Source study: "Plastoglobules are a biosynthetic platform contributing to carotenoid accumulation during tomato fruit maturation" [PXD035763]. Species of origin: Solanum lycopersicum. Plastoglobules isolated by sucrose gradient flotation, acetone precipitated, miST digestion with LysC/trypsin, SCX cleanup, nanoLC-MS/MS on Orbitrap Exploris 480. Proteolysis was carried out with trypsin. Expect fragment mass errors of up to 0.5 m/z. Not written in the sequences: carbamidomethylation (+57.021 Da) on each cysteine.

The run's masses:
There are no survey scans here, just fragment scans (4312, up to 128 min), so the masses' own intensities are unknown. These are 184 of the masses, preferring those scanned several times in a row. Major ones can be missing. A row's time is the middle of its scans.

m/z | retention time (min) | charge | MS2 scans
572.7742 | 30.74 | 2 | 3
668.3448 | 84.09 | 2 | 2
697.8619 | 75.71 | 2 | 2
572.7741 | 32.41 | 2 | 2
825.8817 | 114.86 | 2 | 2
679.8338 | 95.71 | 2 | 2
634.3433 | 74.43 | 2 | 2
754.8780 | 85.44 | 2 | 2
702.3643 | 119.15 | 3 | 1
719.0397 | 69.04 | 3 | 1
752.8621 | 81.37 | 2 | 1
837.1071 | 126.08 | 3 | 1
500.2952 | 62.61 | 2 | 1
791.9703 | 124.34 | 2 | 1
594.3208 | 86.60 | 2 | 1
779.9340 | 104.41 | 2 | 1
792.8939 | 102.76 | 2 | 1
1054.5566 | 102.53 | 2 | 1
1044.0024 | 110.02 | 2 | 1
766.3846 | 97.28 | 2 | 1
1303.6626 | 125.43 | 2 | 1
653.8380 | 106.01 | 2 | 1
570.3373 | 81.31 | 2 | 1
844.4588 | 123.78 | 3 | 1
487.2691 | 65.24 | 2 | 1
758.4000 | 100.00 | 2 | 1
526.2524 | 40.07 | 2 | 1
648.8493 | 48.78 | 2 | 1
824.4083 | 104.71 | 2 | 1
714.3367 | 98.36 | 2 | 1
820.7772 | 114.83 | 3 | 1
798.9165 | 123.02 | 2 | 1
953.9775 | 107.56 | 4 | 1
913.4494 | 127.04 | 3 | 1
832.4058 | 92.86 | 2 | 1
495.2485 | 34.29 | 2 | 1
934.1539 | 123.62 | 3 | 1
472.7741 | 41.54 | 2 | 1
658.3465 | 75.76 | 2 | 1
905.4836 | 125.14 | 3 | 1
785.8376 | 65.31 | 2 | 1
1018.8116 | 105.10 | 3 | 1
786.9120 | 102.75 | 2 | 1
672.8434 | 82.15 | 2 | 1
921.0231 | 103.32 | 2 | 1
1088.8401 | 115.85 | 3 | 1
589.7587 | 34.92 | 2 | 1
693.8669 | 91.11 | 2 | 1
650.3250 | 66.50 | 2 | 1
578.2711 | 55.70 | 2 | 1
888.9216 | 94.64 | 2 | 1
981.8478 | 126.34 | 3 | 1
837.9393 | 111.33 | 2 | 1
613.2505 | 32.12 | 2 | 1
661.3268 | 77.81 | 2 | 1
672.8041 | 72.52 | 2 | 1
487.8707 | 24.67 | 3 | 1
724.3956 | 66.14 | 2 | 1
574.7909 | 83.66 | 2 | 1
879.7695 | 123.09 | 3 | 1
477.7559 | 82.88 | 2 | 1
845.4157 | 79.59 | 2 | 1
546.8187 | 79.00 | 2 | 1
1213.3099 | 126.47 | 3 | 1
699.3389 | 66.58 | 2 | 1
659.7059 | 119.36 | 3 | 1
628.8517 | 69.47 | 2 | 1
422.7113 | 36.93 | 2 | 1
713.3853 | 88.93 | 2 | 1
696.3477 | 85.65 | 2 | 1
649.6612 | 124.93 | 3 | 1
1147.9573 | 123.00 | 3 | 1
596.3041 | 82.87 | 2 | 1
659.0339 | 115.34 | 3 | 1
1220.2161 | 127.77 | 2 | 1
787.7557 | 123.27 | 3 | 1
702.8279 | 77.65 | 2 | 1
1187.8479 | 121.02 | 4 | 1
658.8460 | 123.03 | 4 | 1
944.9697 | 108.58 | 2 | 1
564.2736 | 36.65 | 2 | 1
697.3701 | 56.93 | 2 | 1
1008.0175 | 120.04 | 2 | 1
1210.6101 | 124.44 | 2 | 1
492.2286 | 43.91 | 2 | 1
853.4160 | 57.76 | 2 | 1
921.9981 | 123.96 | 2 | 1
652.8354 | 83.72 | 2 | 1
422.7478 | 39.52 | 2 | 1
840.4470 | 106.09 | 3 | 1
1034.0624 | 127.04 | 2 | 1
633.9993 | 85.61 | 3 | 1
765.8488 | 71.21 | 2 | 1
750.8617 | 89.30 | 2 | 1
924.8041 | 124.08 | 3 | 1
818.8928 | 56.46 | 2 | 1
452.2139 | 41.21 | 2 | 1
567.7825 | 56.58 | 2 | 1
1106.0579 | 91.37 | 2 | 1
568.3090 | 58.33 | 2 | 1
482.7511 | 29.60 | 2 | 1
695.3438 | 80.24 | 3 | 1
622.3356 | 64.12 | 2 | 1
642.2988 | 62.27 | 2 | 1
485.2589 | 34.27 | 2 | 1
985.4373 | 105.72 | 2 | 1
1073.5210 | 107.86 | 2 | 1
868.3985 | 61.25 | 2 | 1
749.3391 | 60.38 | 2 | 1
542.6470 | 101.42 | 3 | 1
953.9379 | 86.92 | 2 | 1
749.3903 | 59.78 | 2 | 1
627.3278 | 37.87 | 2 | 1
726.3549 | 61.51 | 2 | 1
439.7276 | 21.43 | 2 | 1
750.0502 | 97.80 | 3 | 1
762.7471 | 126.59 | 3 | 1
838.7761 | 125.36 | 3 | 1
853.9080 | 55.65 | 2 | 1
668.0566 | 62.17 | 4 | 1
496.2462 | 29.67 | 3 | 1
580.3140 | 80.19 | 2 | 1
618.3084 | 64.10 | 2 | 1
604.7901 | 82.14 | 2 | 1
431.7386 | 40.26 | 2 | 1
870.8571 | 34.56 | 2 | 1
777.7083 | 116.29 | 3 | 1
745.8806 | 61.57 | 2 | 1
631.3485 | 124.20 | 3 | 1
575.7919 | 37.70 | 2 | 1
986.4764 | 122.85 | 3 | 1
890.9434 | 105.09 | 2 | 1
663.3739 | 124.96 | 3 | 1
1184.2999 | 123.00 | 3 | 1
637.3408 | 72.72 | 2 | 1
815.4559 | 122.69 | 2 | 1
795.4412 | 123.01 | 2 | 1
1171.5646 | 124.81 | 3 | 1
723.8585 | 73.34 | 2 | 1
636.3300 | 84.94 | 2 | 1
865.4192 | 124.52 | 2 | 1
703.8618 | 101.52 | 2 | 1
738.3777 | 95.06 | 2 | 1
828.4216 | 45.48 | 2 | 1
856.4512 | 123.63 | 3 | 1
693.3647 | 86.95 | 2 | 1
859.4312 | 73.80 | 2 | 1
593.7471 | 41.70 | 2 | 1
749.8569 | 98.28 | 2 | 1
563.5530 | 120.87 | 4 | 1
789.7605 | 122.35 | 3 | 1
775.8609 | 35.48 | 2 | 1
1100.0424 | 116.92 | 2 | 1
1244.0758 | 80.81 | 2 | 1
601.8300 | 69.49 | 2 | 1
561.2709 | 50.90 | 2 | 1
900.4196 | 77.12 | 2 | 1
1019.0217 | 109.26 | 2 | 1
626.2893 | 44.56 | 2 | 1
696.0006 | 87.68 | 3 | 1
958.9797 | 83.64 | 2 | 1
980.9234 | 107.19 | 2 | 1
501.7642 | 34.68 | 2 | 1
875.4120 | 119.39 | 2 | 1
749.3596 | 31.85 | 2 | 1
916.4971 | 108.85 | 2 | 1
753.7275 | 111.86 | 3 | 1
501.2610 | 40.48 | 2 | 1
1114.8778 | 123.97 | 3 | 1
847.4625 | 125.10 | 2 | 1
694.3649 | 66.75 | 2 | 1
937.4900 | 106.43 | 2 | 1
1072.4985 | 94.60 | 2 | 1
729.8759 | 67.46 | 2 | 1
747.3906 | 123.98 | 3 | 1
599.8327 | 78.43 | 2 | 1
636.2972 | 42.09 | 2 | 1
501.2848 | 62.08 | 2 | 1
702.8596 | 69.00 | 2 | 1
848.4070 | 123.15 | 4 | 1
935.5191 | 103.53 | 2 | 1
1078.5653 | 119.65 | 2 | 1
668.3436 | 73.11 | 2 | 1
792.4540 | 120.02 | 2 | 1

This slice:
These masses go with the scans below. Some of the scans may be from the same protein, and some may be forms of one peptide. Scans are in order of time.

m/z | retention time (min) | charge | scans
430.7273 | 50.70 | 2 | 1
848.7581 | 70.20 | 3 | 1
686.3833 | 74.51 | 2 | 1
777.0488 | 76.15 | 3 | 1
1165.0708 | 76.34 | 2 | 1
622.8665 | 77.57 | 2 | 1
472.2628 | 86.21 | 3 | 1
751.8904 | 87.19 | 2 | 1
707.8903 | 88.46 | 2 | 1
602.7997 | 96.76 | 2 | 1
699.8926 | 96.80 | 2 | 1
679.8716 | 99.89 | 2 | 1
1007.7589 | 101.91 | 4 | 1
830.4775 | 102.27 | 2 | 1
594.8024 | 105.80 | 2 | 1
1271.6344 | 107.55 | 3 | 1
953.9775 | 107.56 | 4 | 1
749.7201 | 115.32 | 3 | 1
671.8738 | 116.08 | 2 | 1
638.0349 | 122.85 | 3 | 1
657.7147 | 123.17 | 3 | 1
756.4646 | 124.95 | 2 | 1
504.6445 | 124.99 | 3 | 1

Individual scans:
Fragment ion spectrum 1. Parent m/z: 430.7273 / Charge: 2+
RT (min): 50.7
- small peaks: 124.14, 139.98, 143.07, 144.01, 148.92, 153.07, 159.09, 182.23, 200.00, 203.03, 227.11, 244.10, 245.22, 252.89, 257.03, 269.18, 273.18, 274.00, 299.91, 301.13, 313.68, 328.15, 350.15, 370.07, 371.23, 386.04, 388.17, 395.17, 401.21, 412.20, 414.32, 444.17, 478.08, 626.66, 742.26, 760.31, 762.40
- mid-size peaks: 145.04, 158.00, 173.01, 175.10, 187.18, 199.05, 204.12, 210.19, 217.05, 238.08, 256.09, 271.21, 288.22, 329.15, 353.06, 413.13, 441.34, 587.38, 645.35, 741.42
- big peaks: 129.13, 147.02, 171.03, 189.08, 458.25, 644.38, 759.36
Best match: TDGEGILR, near certain, 99%
From: Linoleate 9S-lipoxygenase A (LOX1.1, P38415)
Peak annotations: 158.00 (y1-NH3), 175.10 (y1), 189.08 (a2), 199.05 (b2-H2O), 217.05 (b2), 256.09 (b3-H2O), 271.21 (y2-NH3), 274.00 (b3), 288.22 (y2), 401.21 (y3), 441.34 (y4-NH3), 458.25 (y4), 587.38 (y5), 644.38 (y6), 645.35 (y6 M+1), 741.42 (y7-H2O), 759.36 (y7), 760.31 (y7 M+1)

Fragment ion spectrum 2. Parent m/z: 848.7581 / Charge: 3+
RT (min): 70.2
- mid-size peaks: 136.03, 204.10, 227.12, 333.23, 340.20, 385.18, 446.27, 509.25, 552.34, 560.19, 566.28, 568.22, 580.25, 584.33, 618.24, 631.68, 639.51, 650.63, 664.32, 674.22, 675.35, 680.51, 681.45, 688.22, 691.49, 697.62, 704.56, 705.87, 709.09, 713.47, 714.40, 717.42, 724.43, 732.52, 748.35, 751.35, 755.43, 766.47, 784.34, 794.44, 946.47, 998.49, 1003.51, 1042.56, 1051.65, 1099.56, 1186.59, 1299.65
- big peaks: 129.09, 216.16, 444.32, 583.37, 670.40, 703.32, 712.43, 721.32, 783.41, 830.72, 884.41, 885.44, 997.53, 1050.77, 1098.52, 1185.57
Best match: SKLDPELYGNQNSTITAEHIEGK, near certain, 99%
From: Linoleate 9S-lipoxygenase A (LOX1.1, P38415)
Peak annotations: 129.09 (y1-H2O), 136.03 (Y immonium), 204.10 (y2), 216.16 (b2), 333.23 (y3), 444.32 (b4), 446.27 (y4), 566.28 (y5-NH3), 583.37 (y5), 650.63 (y12++), 670.40 (b6), 680.51 (b12++), 712.43 (y6), 713.47 (y6 M+1), 714.40 (y13++), 755.43 (a7), 783.41 (y7 or b7), 830.72 (b15++), 884.41 (y8), 885.44 (y8 M+1), 946.47 (b8), 997.53 (y9), 998.49 (y9 M+1), 1003.51 (b9), 1098.52 (y10), 1185.57 (y11), 1186.59 (y11 M+1), 1299.65 (y12)

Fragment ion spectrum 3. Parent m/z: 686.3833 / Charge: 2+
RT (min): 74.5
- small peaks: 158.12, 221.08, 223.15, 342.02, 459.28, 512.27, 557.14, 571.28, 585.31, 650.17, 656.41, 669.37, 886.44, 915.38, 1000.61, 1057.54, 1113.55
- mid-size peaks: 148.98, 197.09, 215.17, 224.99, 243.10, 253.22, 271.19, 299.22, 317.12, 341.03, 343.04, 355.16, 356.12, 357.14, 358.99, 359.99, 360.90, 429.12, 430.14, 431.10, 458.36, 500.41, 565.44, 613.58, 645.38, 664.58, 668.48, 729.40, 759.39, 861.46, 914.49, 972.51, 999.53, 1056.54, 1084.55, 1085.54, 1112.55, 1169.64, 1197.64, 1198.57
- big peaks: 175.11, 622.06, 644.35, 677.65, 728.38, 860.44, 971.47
Compared with scan 1, the neutral mass is about 511.31 Da heavier. Shared peaks include scan 1's y1, y4, y6 and y7. Moved by the same mass: that scan's b2 to 728.38 (b6 here).
Best match: ELLRTDGEGILR, near certain, 99%
From: Linoleate 9S-lipoxygenase A (LOX1.1, P38415)
Peak annotations: 158.12 (y1-NH3), 175.11 (y1), 215.17 (a2), 243.10 (b2), 271.19 (y2-NH3), 458.36 (y4), 459.28 (y4 M+1), 512.27 (b4), 565.44 (y10++), 585.31 (a5), 622.06 (y11++), 644.35 (y6), 645.38 (y6 M+1), 677.65 (prec-H2O++), 728.38 (b6), 729.40 (b6 M+1), 759.39 (y7), 860.44 (y8), 861.46 (y8 M+1), 886.44 (a8), 914.49 (b8), 915.38 (b8 M+1), 971.47 (b9), 972.51 (b9 M+1), 999.53 (y9-NH3), 1000.61 (y9-NH3 M+1), 1056.54 (a10), 1084.55 (b10), 1085.54 (b10 M+1), 1112.55 (y10-NH3), 1113.55 (y10-NH3 M+1), 1169.64 (a11), 1197.64 (b11), 1198.57 (b11 M+1)

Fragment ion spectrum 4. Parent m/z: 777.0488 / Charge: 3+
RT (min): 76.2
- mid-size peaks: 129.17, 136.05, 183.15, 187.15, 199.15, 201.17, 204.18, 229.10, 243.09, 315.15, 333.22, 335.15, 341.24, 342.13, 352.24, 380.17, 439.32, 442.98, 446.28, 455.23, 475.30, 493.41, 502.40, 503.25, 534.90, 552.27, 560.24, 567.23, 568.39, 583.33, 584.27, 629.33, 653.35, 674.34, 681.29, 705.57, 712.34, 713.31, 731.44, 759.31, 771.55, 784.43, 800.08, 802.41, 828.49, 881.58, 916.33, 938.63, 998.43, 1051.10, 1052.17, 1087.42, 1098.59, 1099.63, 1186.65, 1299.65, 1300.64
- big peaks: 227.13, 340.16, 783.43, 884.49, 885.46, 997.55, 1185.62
Relative to scan 2, this peptide measures about 215.13 Da lighter. The peaks in common include scan 2's y4, y5, y6, y8, y9, y10, y11 and y12. Shifted by that mass: scan 2's b4 to 229.10 (b2 here), b6 to 455.23 (b4 here), b8 to 731.44 (b6 here).
Best match: LDPELYGNQNSTITAEHIEGK, near certain, 99%
From: Linoleate 9S-lipoxygenase A (LOX1.1, P38415)
Peak annotations: 136.05 (Y immonium), 187.15 (y2-NH3), 201.17 (a2), 204.18 (y2), 229.10 (b2), 315.15 (y3-H2O), 333.22 (y3), 442.98 (y8++), 446.28 (y4), 455.23 (b4), 568.39 (b5), 583.33 (y5), 584.27 (y5 M+1), 705.57 (y13-H2O++), 712.34 (y6), 713.31 (y6 M+1), 731.44 (b6), 771.55 (y14++), 783.43 (y7), 784.43 (y7 M+1), 800.08 (y15++), 881.58 (y16++), 884.49 (y8), 885.46 (y8 M+1), 997.55 (y9), 998.43 (y9 M+1), 1051.10 (y19++), 1098.59 (y10), 1099.63 (y10 M+1), 1185.62 (y11), 1186.65 (y11 M+1), 1299.65 (y12), 1300.64 (y12 M+1)

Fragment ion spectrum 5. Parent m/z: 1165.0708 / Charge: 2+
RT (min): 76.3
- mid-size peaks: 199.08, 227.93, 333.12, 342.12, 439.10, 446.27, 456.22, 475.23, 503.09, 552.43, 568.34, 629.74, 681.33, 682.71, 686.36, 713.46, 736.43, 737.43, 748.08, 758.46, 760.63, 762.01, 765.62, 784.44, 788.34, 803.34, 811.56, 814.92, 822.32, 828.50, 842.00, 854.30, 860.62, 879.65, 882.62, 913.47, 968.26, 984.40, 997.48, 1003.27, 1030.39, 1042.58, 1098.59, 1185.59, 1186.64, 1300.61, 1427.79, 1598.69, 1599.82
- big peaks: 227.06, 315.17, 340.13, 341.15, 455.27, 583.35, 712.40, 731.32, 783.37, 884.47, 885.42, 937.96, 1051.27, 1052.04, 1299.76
Same neutral mass as scan 4, at another charge and at about the same time. Recurring here: scan 4's y6, y7, y8, y9, y10, y11, y12 and y19++.
Best match: LDPELYGNQNSTITAEHIEGK, near certain, 99%
From: Linoleate 9S-lipoxygenase A (LOX1.1, P38415)
Peak annotations: 315.17 (y3-H2O), 333.12 (y3), 446.27 (y4), 455.27 (b4), 456.22 (b4 M+1), 568.34 (b5), 583.35 (y5), 712.40 (y6), 731.32 (b6), 783.37 (y7), 784.44 (y7 M+1), 788.34 (b7), 884.47 (y8), 885.42 (y8 M+1), 937.96 (y17++), 997.48 (y9), 1030.39 (b9), 1051.27 (y19++), 1098.59 (y10), 1185.59 (y11), 1186.64 (y11 M+1), 1299.76 (y12), 1300.61 (y12 M+1), 1427.79 (y13), 1598.69 (y15), 1599.82 (b15-H2O)

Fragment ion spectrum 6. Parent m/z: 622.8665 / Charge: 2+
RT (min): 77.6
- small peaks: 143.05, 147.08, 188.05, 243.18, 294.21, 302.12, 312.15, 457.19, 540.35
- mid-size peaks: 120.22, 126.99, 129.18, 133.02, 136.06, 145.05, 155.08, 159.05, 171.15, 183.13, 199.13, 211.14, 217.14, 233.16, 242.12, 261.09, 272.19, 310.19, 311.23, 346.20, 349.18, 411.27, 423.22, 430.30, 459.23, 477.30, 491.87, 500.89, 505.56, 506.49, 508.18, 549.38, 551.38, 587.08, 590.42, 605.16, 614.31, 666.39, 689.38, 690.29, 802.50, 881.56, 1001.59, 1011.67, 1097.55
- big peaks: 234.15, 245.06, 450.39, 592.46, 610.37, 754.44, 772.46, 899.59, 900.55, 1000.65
Best match: FPTPLVIKDSK, near certain, 99%
From: Linoleate 9S-lipoxygenase A (LOX1.1, P38415)
Peak annotations: 129.18 (y1-H2O), 147.08 (y1), 217.14 (a2), 234.15 (y2), 245.06 (b2), 346.20 (b3), 349.18 (y3), 450.39 (y8++), 459.23 (y4-H2O), 477.30 (y4), 500.89 (y9++), 540.35 (y10-H2O++), 549.38 (y10++), 590.42 (y5), 689.38 (y6), 690.29 (y6 M+1), 802.50 (y7), 881.56 (y8-H2O), 899.59 (y8), 900.55 (y8 M+1), 1000.65 (y9), 1001.59 (y9 M+1), 1011.67 (b9), 1097.55 (y10)

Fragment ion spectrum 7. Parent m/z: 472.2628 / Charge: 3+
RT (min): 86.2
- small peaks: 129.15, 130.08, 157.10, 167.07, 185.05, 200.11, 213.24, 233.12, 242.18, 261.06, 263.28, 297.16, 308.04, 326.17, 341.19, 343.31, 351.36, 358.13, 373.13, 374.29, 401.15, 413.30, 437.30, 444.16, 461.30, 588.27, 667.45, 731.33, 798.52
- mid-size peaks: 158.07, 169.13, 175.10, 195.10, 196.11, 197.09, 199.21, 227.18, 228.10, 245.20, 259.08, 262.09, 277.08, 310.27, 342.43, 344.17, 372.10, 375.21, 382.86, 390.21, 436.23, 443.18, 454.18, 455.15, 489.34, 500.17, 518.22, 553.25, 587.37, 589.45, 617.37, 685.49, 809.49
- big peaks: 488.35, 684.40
Best match: EM(+15.99)LAGVNPVIISR, near certain, 99%
From: Linoleate 9S-lipoxygenase A (LOX1.1, P38415)
Peak annotations: 157.10 (y1-H2O), 158.07 (y1-NH3), 175.10 (y1), 259.08 (b2-H2O), 262.09 (y2), 277.08 (b2), 372.10 (b3-H2O), 373.13 (b3-H2O M+1), 375.21 (y3), 390.21 (b3), 443.18 (b4-H2O), 444.16 (b4-H2O M+1), 461.30 (b4), 488.35 (y4), 489.34 (y4 M+1), 500.17 (b5-H2O), 518.22 (b5), 587.37 (y5), 588.27 (y5 M+1), 617.37 (b6), 684.40 (y6), 685.49 (y6 M+1), 731.33 (b7), 798.52 (y7)

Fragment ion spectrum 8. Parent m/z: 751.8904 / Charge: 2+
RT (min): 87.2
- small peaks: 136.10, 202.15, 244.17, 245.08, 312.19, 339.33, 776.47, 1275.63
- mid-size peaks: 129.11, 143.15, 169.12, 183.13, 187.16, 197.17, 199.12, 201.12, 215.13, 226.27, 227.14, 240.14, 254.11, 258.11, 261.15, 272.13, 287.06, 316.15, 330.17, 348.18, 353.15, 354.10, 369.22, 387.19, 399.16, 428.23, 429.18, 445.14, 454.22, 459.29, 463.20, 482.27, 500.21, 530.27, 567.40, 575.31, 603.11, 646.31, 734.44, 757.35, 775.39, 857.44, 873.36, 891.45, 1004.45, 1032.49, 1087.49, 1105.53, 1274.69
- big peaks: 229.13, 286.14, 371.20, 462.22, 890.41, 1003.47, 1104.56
Best match: LDGLTIDEAINSNK, near certain, 99%
From: Linoleate 9S-lipoxygenase A (LOX1.1, P38415)
Peak annotations: 129.11 (y1-H2O), 201.12 (a2), 229.13 (b2), 244.17 (y2-NH3), 258.11 (a3), 261.15 (y2), 286.14 (b3), 330.17 (y3-H2O), 348.18 (y3), 371.20 (a4), 399.16 (b4), 462.22 (y4), 463.20 (y4 M+1), 482.27 (b5-H2O), 500.21 (b5), 575.31 (y5), 646.31 (y6), 757.35 (y7-H2O), 775.39 (y7), 776.47 (y7 M+1), 857.44 (b8), 873.36 (y8-NH3), 890.41 (y8), 891.45 (y8 M+1), 1003.47 (y9), 1004.45 (y9 M+1), 1087.49 (y10-NH3), 1104.56 (y10), 1105.53 (y10 M+1), 1274.69 (y12), 1275.63 (y12 M+1)

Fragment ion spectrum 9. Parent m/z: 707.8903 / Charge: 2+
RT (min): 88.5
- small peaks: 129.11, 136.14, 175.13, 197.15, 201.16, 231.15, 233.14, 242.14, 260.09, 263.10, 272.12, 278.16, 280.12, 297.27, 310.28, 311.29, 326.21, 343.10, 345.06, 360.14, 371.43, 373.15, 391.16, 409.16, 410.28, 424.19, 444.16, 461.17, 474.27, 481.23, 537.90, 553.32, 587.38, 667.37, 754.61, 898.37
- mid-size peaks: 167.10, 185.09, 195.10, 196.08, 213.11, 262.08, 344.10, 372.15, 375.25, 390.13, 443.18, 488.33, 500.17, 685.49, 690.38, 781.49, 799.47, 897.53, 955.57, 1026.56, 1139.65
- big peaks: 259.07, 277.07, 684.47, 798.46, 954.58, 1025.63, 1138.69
Same neutral mass as scan 7, at another charge, but 2 min later. The peaks in common include that scan's b4, y1, y2, y3, y4, y5, y6 and y7.
Best match: EM(+15.99)LAGVNPVIISR, near certain, 99%
From: Linoleate 9S-lipoxygenase A (LOX1.1, P38415)
Peak annotations: 175.13 (y1), 259.07 (b2-H2O), 262.08 (y2), 277.07 (b2), 372.15 (b3-H2O), 375.25 (y3), 390.13 (b3), 443.18 (b4-H2O), 461.17 (b4), 488.33 (y4), 500.17 (b5-H2O), 587.38 (y5), 667.37 (y6-NH3), 684.47 (y6), 685.49 (y6 M+1), 781.49 (y7-NH3), 798.46 (y7), 799.47 (y7 M+1), 897.53 (y8), 898.37 (y8 M+1), 954.58 (y9), 955.57 (y9 M+1), 1025.63 (y10), 1026.56 (y10 M+1), 1138.69 (y11), 1139.65 (y11 M+1)

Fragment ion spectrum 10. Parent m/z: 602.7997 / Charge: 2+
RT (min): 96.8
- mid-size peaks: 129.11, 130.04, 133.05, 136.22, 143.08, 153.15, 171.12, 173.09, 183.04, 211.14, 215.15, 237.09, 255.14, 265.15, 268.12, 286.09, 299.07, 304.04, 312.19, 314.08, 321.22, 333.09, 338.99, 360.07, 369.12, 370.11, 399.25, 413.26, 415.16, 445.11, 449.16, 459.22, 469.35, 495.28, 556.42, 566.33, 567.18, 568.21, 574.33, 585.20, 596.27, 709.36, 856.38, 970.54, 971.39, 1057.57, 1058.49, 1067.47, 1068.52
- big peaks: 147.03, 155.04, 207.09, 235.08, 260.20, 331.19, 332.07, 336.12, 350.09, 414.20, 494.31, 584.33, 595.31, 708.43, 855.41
Best match: M(+15.99)SDFLTYALK, near certain, 99%
From: Linoleate 9S-lipoxygenase A (LOX1.1, P38415)
Peak annotations: 129.11 (y1-H2O), 136.22 (Y immonium), 147.03 (y1), 207.09 (a2), 235.08 (b2), 260.20 (y2), 331.19 (y3), 350.09 (b3), 494.31 (y4), 495.28 (y4 M+1), 595.31 (y5), 596.27 (y5 M+1), 708.43 (y6), 709.36 (y6 M+1), 855.41 (y7), 970.54 (y8), 971.39 (y8 M+1), 1057.57 (y9)

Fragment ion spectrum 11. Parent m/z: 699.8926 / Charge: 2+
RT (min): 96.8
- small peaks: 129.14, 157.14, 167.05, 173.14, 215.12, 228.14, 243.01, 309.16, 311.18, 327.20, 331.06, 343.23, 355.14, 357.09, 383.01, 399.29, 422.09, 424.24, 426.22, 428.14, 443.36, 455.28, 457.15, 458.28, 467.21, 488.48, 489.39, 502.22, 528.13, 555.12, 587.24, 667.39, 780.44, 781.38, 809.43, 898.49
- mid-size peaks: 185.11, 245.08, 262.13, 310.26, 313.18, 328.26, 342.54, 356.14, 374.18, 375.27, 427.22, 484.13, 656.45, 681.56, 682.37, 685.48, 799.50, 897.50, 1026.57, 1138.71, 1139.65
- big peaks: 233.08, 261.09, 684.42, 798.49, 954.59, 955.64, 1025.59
Against scan 9, this peptide measures about 16.00 Da lighter. Recurring here: that scan's y3, y5, y6, y7, y8, y9, y10 and y11. Moved by the same mass: that scan's b2 to 261.09, b3 to 374.18.
Best match: EMLAGVNPVIISR, near certain, 99%
From: Linoleate 9S-lipoxygenase A (LOX1.1, P38415)
Peak annotations: 157.14 (y1-H2O), 233.08 (a2), 243.01 (b2-H2O), 245.08 (y2-NH3), 261.09 (b2), 262.13 (y2), 356.14 (b3-H2O), 374.18 (b3), 375.27 (y3), 427.22 (b4-H2O), 484.13 (b5-H2O), 502.22 (b5), 587.24 (y5), 667.39 (y6-NH3), 684.42 (y6), 685.48 (y6 M+1), 780.44 (y7-H2O), 781.38 (y7-NH3), 798.49 (y7), 799.50 (y7 M+1), 897.50 (y8), 898.49 (y8 M+1), 954.59 (y9), 955.64 (y9 M+1), 1025.59 (y10), 1026.57 (y10 M+1), 1138.71 (y11), 1139.65 (y11 M+1)

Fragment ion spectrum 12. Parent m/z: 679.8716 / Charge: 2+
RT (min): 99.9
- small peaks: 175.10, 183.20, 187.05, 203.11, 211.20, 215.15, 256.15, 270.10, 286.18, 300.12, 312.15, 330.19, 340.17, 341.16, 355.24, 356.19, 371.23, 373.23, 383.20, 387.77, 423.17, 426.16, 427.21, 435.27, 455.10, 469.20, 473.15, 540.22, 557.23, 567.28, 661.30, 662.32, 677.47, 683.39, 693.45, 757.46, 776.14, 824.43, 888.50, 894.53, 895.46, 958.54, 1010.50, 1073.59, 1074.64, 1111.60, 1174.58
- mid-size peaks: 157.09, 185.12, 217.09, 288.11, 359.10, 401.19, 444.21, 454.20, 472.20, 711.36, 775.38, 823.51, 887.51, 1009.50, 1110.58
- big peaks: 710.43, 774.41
Best match: ALTDAIPLEM(+15.99)IR, near certain, 99%
From: Linoleate 9S-lipoxygenase A (LOX1.1, P38415)
Peak annotations: 157.09 (a2 or y1-H2O), 175.10 (y1), 185.12 (b2), 270.10 (y2-H2O), 286.18 (b3), 288.11 (y2), 373.23 (a4), 383.20 (b4-H2O), 387.77 (y6++), 401.19 (b4), 435.27 (y3), 444.21 (a5 or y7++), 454.20 (b5-H2O), 455.10 (b5-H2O M+1), 472.20 (b5), 473.15 (b5 M+1), 567.28 (b6-H2O), 677.47 (y5), 757.46 (y6-NH3), 774.41 (y6), 775.38 (y6 M+1), 887.51 (y7), 888.50 (y7 M+1), 958.54 (y8), 1073.59 (y9), 1074.64 (y9 M+1), 1174.58 (y10)

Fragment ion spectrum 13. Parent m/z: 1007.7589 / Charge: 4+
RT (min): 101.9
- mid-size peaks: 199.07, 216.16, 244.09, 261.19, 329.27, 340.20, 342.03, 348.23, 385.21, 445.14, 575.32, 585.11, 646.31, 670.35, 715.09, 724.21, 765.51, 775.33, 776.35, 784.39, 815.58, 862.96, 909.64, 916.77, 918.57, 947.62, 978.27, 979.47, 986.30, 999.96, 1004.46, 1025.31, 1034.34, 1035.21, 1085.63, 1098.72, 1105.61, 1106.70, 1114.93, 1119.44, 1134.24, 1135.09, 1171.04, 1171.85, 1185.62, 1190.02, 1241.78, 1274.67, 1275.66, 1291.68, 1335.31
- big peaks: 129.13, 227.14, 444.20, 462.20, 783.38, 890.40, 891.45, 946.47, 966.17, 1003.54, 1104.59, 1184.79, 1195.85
Compared with scan 2, this peptide measures about 1483.75 Da heavier. Recurring here: scan 2's b2, b4, b6 and b8.
Best match: SKLDPELYGNQNSTITAEHIEGKLDGLTIDEAINSNK, near certain, 99%
From: Linoleate 9S-lipoxygenase A (LOX1.1, P38415)
Peak annotations: 129.13 (y1-H2O), 199.07 (b2-NH3), 216.16 (b2), 244.09 (y2-NH3), 261.19 (y2), 329.27 (b3), 348.23 (y3), 444.20 (b4), 445.14 (b4 M+1), 462.20 (y4), 575.32 (y5), 646.31 (y6), 670.35 (b6), 775.33 (y7), 776.35 (y7 M+1), 783.38 (b7), 784.39 (b7 M+1), 890.40 (y8), 891.45 (y8 M+1), 946.47 (b8), 947.62 (b8 M+1), 1003.54 (y9 or b9), 1034.34 (y19++), 1098.72 (y20++), 1104.59 (y10), 1105.61 (y10 M+1), 1134.24 (y21++), 1171.04 (b21++), 1184.79 (y22++), 1195.85 (y33+++), 1274.67 (y12), 1275.66 (y12 M+1), 1291.68 (y24++), 1335.31 (y25++)

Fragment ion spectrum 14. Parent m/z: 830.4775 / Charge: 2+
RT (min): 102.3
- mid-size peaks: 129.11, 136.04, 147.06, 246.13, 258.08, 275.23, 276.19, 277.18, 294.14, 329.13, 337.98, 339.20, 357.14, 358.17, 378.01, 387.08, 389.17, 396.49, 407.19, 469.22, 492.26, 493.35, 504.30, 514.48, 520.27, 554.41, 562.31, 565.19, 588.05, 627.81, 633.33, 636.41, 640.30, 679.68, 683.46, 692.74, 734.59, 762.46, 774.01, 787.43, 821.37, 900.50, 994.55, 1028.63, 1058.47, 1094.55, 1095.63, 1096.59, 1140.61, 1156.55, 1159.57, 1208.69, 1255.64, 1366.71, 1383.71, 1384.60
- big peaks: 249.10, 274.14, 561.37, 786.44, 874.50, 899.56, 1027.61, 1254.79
Best match: LYEGGIKLPQGPLFK, likely, 80%; alternatively IYEGGIKLPQGPLFK, long shot, 15%
The sequence fits with Ile and with Leu.
From: Linoleate 9S-lipoxygenase A (LOX1.1, P38415)
Peak annotations under the best match: 129.11 (y1-H2O), 136.04 (Y immonium), 147.06 (y1), 249.10 (a2), 277.18 (b2), 294.14 (y2), 389.17 (y3-H2O or b3-NH3), 407.19 (y3), 492.26 (a5), 504.30 (y4), 514.48 (y9++), 520.27 (b5), 561.37 (y5), 562.31 (y5 M+1), 627.81 (y12++ or b12++), 633.33 (b6), 774.01 (y14++), 786.44 (y7), 787.43 (y7 M+1), 821.37 (prec-H2O++), 874.50 (b8), 899.56 (y8), 900.50 (y8 M+1), 1027.61 (y9), 1028.63 (y9 M+1), 1140.61 (y10), 1156.55 (b11), 1254.79 (y12), 1255.64 (y12 M+1), 1366.71 (b13), 1383.71 (y13), 1384.60 (y13 M+1)

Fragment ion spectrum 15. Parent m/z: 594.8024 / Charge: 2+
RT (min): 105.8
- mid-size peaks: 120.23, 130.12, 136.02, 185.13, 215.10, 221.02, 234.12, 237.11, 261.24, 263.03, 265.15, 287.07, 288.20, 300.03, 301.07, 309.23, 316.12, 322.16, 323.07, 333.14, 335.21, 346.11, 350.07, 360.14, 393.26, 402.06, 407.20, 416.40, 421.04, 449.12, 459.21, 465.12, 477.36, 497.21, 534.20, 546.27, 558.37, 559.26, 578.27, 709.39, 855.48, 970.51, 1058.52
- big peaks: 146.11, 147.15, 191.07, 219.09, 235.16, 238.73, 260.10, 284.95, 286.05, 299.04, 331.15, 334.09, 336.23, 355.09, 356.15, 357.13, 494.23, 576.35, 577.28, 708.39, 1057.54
Against scan 10, this peptide measures about 15.99 Da lighter. Shared peaks include that scan's y2, y3, y4, y6, y7, y8 and y9. Shifted by that mass: that scan's b2 to 219.09, b3 to 334.09.
Best match: MSDFLTYALK, near certain, 99%
From: Linoleate 9S-lipoxygenase A (LOX1.1, P38415)
Peak annotations: 130.12 (y1-NH3), 136.02 (Y immonium), 191.07 (a2), 219.09 (b2), 260.10 (y2), 316.12 (b3-H2O), 331.15 (y3), 334.09 (b3), 494.23 (y4), 708.39 (y6), 709.39 (y6 M+1), 855.48 (y7), 970.51 (y8), 1057.54 (y9), 1058.52 (y9 M+1)

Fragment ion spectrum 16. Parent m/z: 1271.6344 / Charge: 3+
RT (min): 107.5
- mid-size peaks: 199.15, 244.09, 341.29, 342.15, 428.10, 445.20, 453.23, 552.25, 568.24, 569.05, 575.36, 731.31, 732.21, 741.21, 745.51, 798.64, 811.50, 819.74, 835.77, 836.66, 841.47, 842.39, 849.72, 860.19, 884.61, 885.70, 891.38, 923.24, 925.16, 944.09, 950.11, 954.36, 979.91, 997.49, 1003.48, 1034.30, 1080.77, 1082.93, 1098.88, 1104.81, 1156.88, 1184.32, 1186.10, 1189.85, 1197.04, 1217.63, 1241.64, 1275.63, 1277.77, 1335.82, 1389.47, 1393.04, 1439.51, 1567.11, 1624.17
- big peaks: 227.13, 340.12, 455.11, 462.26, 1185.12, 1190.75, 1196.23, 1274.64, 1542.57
Relative to scan 13, the neutral mass is about 215.13 Da lighter. The peaks in common include scan 13's y4, y5, y12, y19++ and y20++. Moved by the same mass: that scan's b6 to 455.11 (b4 here), b7 to 568.24 (b5 here), b8 to 731.31 (b6 here).
Best match: LDPELYGNQNSTITAEHIEGKLDGLTIDEAINSNK, very likely, 90%
From: Linoleate 9S-lipoxygenase A (LOX1.1, P38415)
Peak annotations: 244.09 (y2-NH3), 445.20 (y4-NH3), 455.11 (b4), 462.26 (y4), 568.24 (b5), 575.36 (y5), 731.31 (b6), 1003.48 (y9), 1034.30 (y19++), 1098.88 (y20++), 1217.63 (y11), 1241.64 (y23++), 1274.64 (y12), 1275.63 (y12 M+1)

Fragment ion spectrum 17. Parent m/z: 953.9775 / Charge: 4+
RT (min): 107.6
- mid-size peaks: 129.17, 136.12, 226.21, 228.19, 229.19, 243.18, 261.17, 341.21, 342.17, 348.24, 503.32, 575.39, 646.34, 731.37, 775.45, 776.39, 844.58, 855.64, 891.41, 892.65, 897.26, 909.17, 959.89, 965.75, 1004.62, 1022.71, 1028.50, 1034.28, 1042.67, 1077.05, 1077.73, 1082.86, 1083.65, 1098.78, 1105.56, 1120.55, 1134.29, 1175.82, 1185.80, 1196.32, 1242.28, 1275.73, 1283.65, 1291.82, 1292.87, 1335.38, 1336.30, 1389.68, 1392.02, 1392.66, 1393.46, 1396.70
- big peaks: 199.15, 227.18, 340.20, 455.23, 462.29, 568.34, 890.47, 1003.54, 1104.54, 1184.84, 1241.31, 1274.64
The same neutral mass as scan 16, in a different charge state and at about the same time. The peaks in common include scan 16's b6, y4, y5, y9, y12, y19++, y20++ and y23++.
Best match: LDPELYGNQNSTITAEHIEGKLDGLTIDEAINSNK, near certain, 99%
From: Linoleate 9S-lipoxygenase A (LOX1.1, P38415)
Peak annotations: 129.17 (y1-H2O), 136.12 (Y immonium), 243.18 (y2-H2O), 261.17 (y2), 348.24 (y3), 455.23 (b4), 462.29 (y4), 568.34 (b5), 575.39 (y5), 646.34 (y6), 731.37 (b6), 775.45 (y7), 776.39 (y7 M+1), 844.58 (y16++), 890.47 (y8), 891.41 (y8 M+1), 909.17 (y17++), 965.75 (y18++), 1003.54 (y9), 1004.62 (y9 M+1), 1028.50 (y29+++), 1034.28 (y19++), 1082.86 (y30+++), 1098.78 (y20++), 1104.54 (y10), 1105.56 (y10 M+1), 1120.55 (y31+++), 1134.29 (y21++), 1175.82 (y22-H2O++), 1184.84 (y22++), 1241.31 (y23++), 1274.64 (y12), 1275.73 (y12 M+1), 1291.82 (y24++), 1335.38 (y25++), 1389.68 (y13), 1392.66 (y26++), 1396.70 (b26-H2O++)

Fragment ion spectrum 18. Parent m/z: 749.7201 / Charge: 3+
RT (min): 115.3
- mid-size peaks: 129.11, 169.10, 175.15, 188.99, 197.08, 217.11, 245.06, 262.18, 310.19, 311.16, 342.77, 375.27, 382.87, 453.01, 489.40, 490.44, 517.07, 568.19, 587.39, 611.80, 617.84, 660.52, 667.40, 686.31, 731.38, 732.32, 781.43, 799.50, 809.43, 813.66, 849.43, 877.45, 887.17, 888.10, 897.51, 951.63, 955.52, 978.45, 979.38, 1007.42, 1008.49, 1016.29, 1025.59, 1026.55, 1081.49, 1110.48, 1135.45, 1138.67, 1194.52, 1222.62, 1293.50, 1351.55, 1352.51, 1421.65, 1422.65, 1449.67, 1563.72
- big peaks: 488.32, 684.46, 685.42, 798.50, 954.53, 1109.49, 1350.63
Against scan 11, the neutral mass is about 848.37 Da heavier. Shared peaks include that scan's y3, y5, y6, y7, y8, y9, y10 and y11. Moved by the same mass: that scan's b2 to 1109.49 (b9 here), b3 to 1222.62 (b10 here), b5 to 1350.63 (b12 here).
Best match: TDEEFAREMLAGVNPVIISR, near certain, 99%
From: Linoleate 9S-lipoxygenase A (LOX1.1, P38415)
Peak annotations: 175.15 (y1), 217.11 (b2), 262.18 (y2), 342.77 (y6++), 375.27 (y3), 488.32 (y4), 587.39 (y5), 611.80 (b10++), 667.40 (y6-NH3 or b12-NH3++), 684.46 (y6), 685.42 (y6 M+1), 781.43 (y7-NH3), 798.50 (y7), 799.50 (y7 M+1), 813.66 (y15++), 849.43 (b7), 887.17 (y16++), 897.51 (y8), 951.63 (y17++), 954.53 (y9), 955.52 (y9 M+1), 978.45 (b8), 979.38 (b8 M+1), 1016.29 (y18++), 1025.59 (y10), 1026.55 (y10 M+1), 1081.49 (a9), 1109.49 (b9), 1110.48 (b9 M+1), 1138.67 (y11), 1222.62 (b10), 1293.50 (b11), 1350.63 (b12), 1351.55 (b12 M+1), 1449.67 (b13), 1563.72 (b14)

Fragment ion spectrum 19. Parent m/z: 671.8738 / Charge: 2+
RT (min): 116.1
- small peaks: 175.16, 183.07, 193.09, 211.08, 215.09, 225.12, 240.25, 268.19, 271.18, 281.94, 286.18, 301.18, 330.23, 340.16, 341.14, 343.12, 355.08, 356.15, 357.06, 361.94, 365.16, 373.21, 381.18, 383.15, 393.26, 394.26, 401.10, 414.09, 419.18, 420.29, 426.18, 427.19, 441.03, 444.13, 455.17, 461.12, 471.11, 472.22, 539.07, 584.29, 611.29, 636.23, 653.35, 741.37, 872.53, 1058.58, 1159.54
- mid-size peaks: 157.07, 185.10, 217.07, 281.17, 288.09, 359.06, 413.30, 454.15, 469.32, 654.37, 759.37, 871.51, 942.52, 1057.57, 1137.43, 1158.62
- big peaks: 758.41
Relative to scan 12, this peptide measures about 16.00 Da lighter. Shared peaks include scan 12's b2, b3, b4, y1 and y2. Shifted by that mass: scan 12's y3 to 419.18, y6 to 758.41, y7 to 871.51, y8 to 942.52, y9 to 1057.57.
Best match: ALTDAIPLEMIR, near certain, 99%
From: Linoleate 9S-lipoxygenase A (LOX1.1, P38415)
Peak annotations: 157.07 (y1-H2O or a2), 175.16 (y1), 185.10 (b2), 268.19 (b3-H2O), 271.18 (y2-NH3), 286.18 (b3), 288.09 (y2), 373.21 (a4), 383.15 (b4-H2O), 401.10 (b4), 419.18 (y3), 454.15 (b5-H2O), 654.37 (a7), 741.37 (y6-NH3), 758.41 (y6), 759.37 (y6 M+1), 871.51 (y7), 872.53 (y7 M+1), 942.52 (y8), 1057.57 (y9), 1058.58 (y9 M+1), 1158.62 (y10), 1159.54 (y10 M+1)

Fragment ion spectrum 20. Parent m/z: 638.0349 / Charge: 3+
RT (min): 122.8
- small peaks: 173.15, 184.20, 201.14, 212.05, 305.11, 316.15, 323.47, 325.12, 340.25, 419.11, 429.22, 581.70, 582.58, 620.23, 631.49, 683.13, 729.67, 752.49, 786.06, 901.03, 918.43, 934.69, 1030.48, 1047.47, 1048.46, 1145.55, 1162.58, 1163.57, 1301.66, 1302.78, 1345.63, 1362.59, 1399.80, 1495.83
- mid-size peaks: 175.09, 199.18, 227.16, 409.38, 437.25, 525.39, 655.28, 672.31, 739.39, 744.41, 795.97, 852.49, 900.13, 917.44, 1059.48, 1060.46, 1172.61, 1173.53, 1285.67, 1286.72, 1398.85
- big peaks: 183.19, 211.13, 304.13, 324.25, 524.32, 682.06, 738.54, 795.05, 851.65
Best match: IPLILSLDIYVPRDER, near certain, 99%
From: Linoleate 9S-lipoxygenase A (LOX1.1, P38415)
Peak annotations: 175.09 (y1), 183.19 (a2), 211.13 (b2), 304.13 (y2), 324.25 (b3), 409.38 (a4), 419.11 (y3), 437.25 (b4), 524.32 (y8++), 581.70 (y9++), 655.28 (y5-NH3), 672.31 (y5), 682.06 (y11++), 738.54 (y12++), 786.06 (y13-H2O++), 795.05 (y13++), 851.65 (y14++), 900.13 (y15++), 917.44 (y7-NH3), 918.43 (y7-NH3 M+1), 1030.48 (y8-NH3), 1047.47 (y8), 1145.55 (y9-NH3), 1162.58 (y9), 1163.57 (y9 M+1), 1345.63 (y11-NH3), 1362.59 (y11)

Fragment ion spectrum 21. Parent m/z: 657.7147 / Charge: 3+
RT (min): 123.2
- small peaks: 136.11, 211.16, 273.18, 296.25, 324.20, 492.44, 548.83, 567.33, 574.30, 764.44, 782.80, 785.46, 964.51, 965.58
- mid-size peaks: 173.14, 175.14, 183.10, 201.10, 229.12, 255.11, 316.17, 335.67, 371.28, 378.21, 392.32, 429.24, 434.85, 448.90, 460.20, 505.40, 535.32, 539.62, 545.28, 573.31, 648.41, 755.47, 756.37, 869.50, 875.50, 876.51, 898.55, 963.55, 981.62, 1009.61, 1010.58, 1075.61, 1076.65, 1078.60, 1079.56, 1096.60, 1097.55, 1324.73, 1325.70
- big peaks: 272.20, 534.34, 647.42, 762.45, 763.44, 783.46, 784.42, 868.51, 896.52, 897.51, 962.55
Best match: SESRIPLILSLDIYVPR, near certain, 99%
From: Linoleate 9S-lipoxygenase A (LOX1.1, P38415)
Peak annotations: 136.11 (Y immonium), 175.14 (y1), 272.20 (y2), 324.20 (y5++), 335.67 (b6++), 371.28 (y3), 392.32 (b7++), 448.90 (b8++), 460.20 (b4), 505.40 (b9++), 534.34 (y4), 535.32 (y4 M+1), 545.28 (a5), 548.83 (b10++), 573.31 (b5), 574.30 (b5 M+1), 647.42 (y5), 648.41 (y5 M+1), 755.47 (a7), 762.45 (y6), 763.44 (y6 M+1), 783.46 (b7), 784.42 (b7 M+1), 875.50 (y7), 876.51 (y7 M+1), 896.52 (b8), 897.51 (b8 M+1), 962.55 (y8), 963.55 (y8 M+1), 1009.61 (b9), 1010.58 (b9 M+1), 1075.61 (y9), 1076.65 (y9 M+1), 1078.60 (b10-H2O), 1079.56 (b10-H2O M+1), 1096.60 (b10), 1097.55 (b10 M+1), 1324.73 (b12), 1325.70 (b12 M+1)

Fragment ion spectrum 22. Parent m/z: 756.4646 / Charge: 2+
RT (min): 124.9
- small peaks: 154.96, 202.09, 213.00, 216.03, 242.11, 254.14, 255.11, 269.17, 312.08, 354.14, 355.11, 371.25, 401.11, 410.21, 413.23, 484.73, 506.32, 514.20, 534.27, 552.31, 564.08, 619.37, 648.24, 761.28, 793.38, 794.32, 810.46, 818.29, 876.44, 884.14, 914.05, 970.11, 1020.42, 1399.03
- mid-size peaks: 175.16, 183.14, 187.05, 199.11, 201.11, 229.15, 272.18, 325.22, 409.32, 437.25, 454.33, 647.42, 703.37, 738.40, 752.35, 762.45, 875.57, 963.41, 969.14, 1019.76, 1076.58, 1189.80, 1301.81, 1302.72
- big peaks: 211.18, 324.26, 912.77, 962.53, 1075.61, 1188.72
Against scan 20, this peptide measures about 400.17 Da lighter. The peaks in common include that scan's b2, b3, b4 and y1. Shifted by that mass: that scan's y5 to 272.18 (y2 here), y8 to 647.42 (y5 here), y9 to 762.45 (y6 here), y11 to 962.53 (y8 here).
Best match: IPLILSLDIYVPR, near certain, 99%
From: Linoleate 9S-lipoxygenase A (LOX1.1, P38415)
Peak annotations: 175.16 (y1), 183.14 (a2), 211.18 (b2), 254.14 (y2-H2O), 255.11 (y2-NH3), 272.18 (y2), 324.26 (b3), 354.14 (y3-NH3), 371.25 (y3), 409.32 (a4), 437.25 (b4), 534.27 (y4), 619.37 (b6-H2O), 647.42 (y5), 648.24 (y5 M+1), 762.45 (y6), 875.57 (y7), 876.44 (y7 M+1), 962.53 (y8), 963.41 (y8 M+1), 1075.61 (y9), 1076.58 (y9 M+1), 1188.72 (y10), 1189.80 (y10 M+1), 1301.81 (y11), 1302.72 (y11 M+1)

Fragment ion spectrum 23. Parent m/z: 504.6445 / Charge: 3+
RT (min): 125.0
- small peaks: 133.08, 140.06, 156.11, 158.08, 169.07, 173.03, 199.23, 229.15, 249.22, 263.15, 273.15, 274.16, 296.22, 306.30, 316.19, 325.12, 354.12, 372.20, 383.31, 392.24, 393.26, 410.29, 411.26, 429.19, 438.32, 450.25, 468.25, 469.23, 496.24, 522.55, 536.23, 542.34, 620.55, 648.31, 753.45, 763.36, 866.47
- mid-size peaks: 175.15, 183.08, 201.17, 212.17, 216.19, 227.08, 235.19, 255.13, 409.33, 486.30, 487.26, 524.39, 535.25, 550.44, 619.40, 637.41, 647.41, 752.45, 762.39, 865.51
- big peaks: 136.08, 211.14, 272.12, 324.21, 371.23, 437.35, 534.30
The same neutral mass as scan 22, at another charge and at about the same time. Recurring here: that scan's b3, b4, y1, y2, y3, y4, y5 and y6.
Best match: IPLILSLDIYVPR, near certain, 99%
From: Linoleate 9S-lipoxygenase A (LOX1.1, P38415)
Peak annotations: 136.08 (Y immonium), 158.08 (y1-NH3), 175.15 (y1), 183.08 (a2), 211.14 (b2), 255.13 (y2-NH3), 272.12 (y2), 296.22 (a3), 306.30 (b3-H2O), 324.21 (b3), 371.23 (y3), 372.20 (y3 M+1), 409.33 (a4), 437.35 (b4), 534.30 (y4), 535.25 (y4 M+1), 550.44 (b5), 619.40 (b6-H2O), 620.55 (b6-H2O M+1), 637.41 (b6), 647.41 (y5), 648.31 (y5 M+1), 762.39 (y6), 763.36 (y6 M+1), 865.51 (b8), 866.47 (b8 M+1)

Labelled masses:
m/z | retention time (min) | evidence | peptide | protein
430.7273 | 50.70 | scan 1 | TDGEGILR | LOX1.1
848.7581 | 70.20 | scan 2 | SKLDPELYGNQNSTITAEHIEGK | LOX1.1
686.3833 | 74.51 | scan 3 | ELLRTDGEGILR | LOX1.1
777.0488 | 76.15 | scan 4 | LDPELYGNQNSTITAEHIEGK | LOX1.1
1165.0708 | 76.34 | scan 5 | LDPELYGNQNSTITAEHIEGK | LOX1.1
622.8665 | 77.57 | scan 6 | FPTPLVIKDSK | LOX1.1
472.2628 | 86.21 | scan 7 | EM(+15.99)LAGVNPVIISR | LOX1.1
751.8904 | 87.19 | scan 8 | LDGLTIDEAINSNK | LOX1.1
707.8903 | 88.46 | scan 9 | EM(+15.99)LAGVNPVIISR | LOX1.1
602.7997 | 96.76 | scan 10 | M(+15.99)SDFLTYALK | LOX1.1
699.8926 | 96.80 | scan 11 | EMLAGVNPVIISR | LOX1.1
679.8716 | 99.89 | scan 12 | ALTDAIPLEM(+15.99)IR | LOX1.1
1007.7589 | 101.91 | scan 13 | SKLDPELYGNQNSTITAEHIEGKLDGLTIDEAINSNK | LOX1.1
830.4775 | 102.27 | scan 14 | LYEGGIKLPQGPLFK (I or L uncertain) | LOX1.1
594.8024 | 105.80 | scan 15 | MSDFLTYALK | LOX1.1
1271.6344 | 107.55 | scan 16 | LDPELYGNQNSTITAEHIEGKLDGLTIDEAINSNK | LOX1.1
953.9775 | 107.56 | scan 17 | LDPELYGNQNSTITAEHIEGKLDGLTIDEAINSNK | LOX1.1
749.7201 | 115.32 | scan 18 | TDEEFAREMLAGVNPVIISR | LOX1.1
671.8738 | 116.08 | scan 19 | ALTDAIPLEMIR | LOX1.1
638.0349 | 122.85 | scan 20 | IPLILSLDIYVPRDER | LOX1.1
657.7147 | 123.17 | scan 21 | SESRIPLILSLDIYVPR | LOX1.1
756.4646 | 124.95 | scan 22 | IPLILSLDIYVPR | LOX1.1
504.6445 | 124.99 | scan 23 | IPLILSLDIYVPR | LOX1.1

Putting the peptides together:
- Scans 1, 2, 3, 4, 5, 6, 7, 8, 9, 10, 11, 12, 13, 14, 15, 16, 17, 18, 19, 20, 21, 22 and 23: 16 peptides of Linoleate 9S-lipoxygenase A (LOX1.1, P38415). These scans cover residues 245-264, 270-279, 309-358, 363-382 and 390-426 of its 860 residues.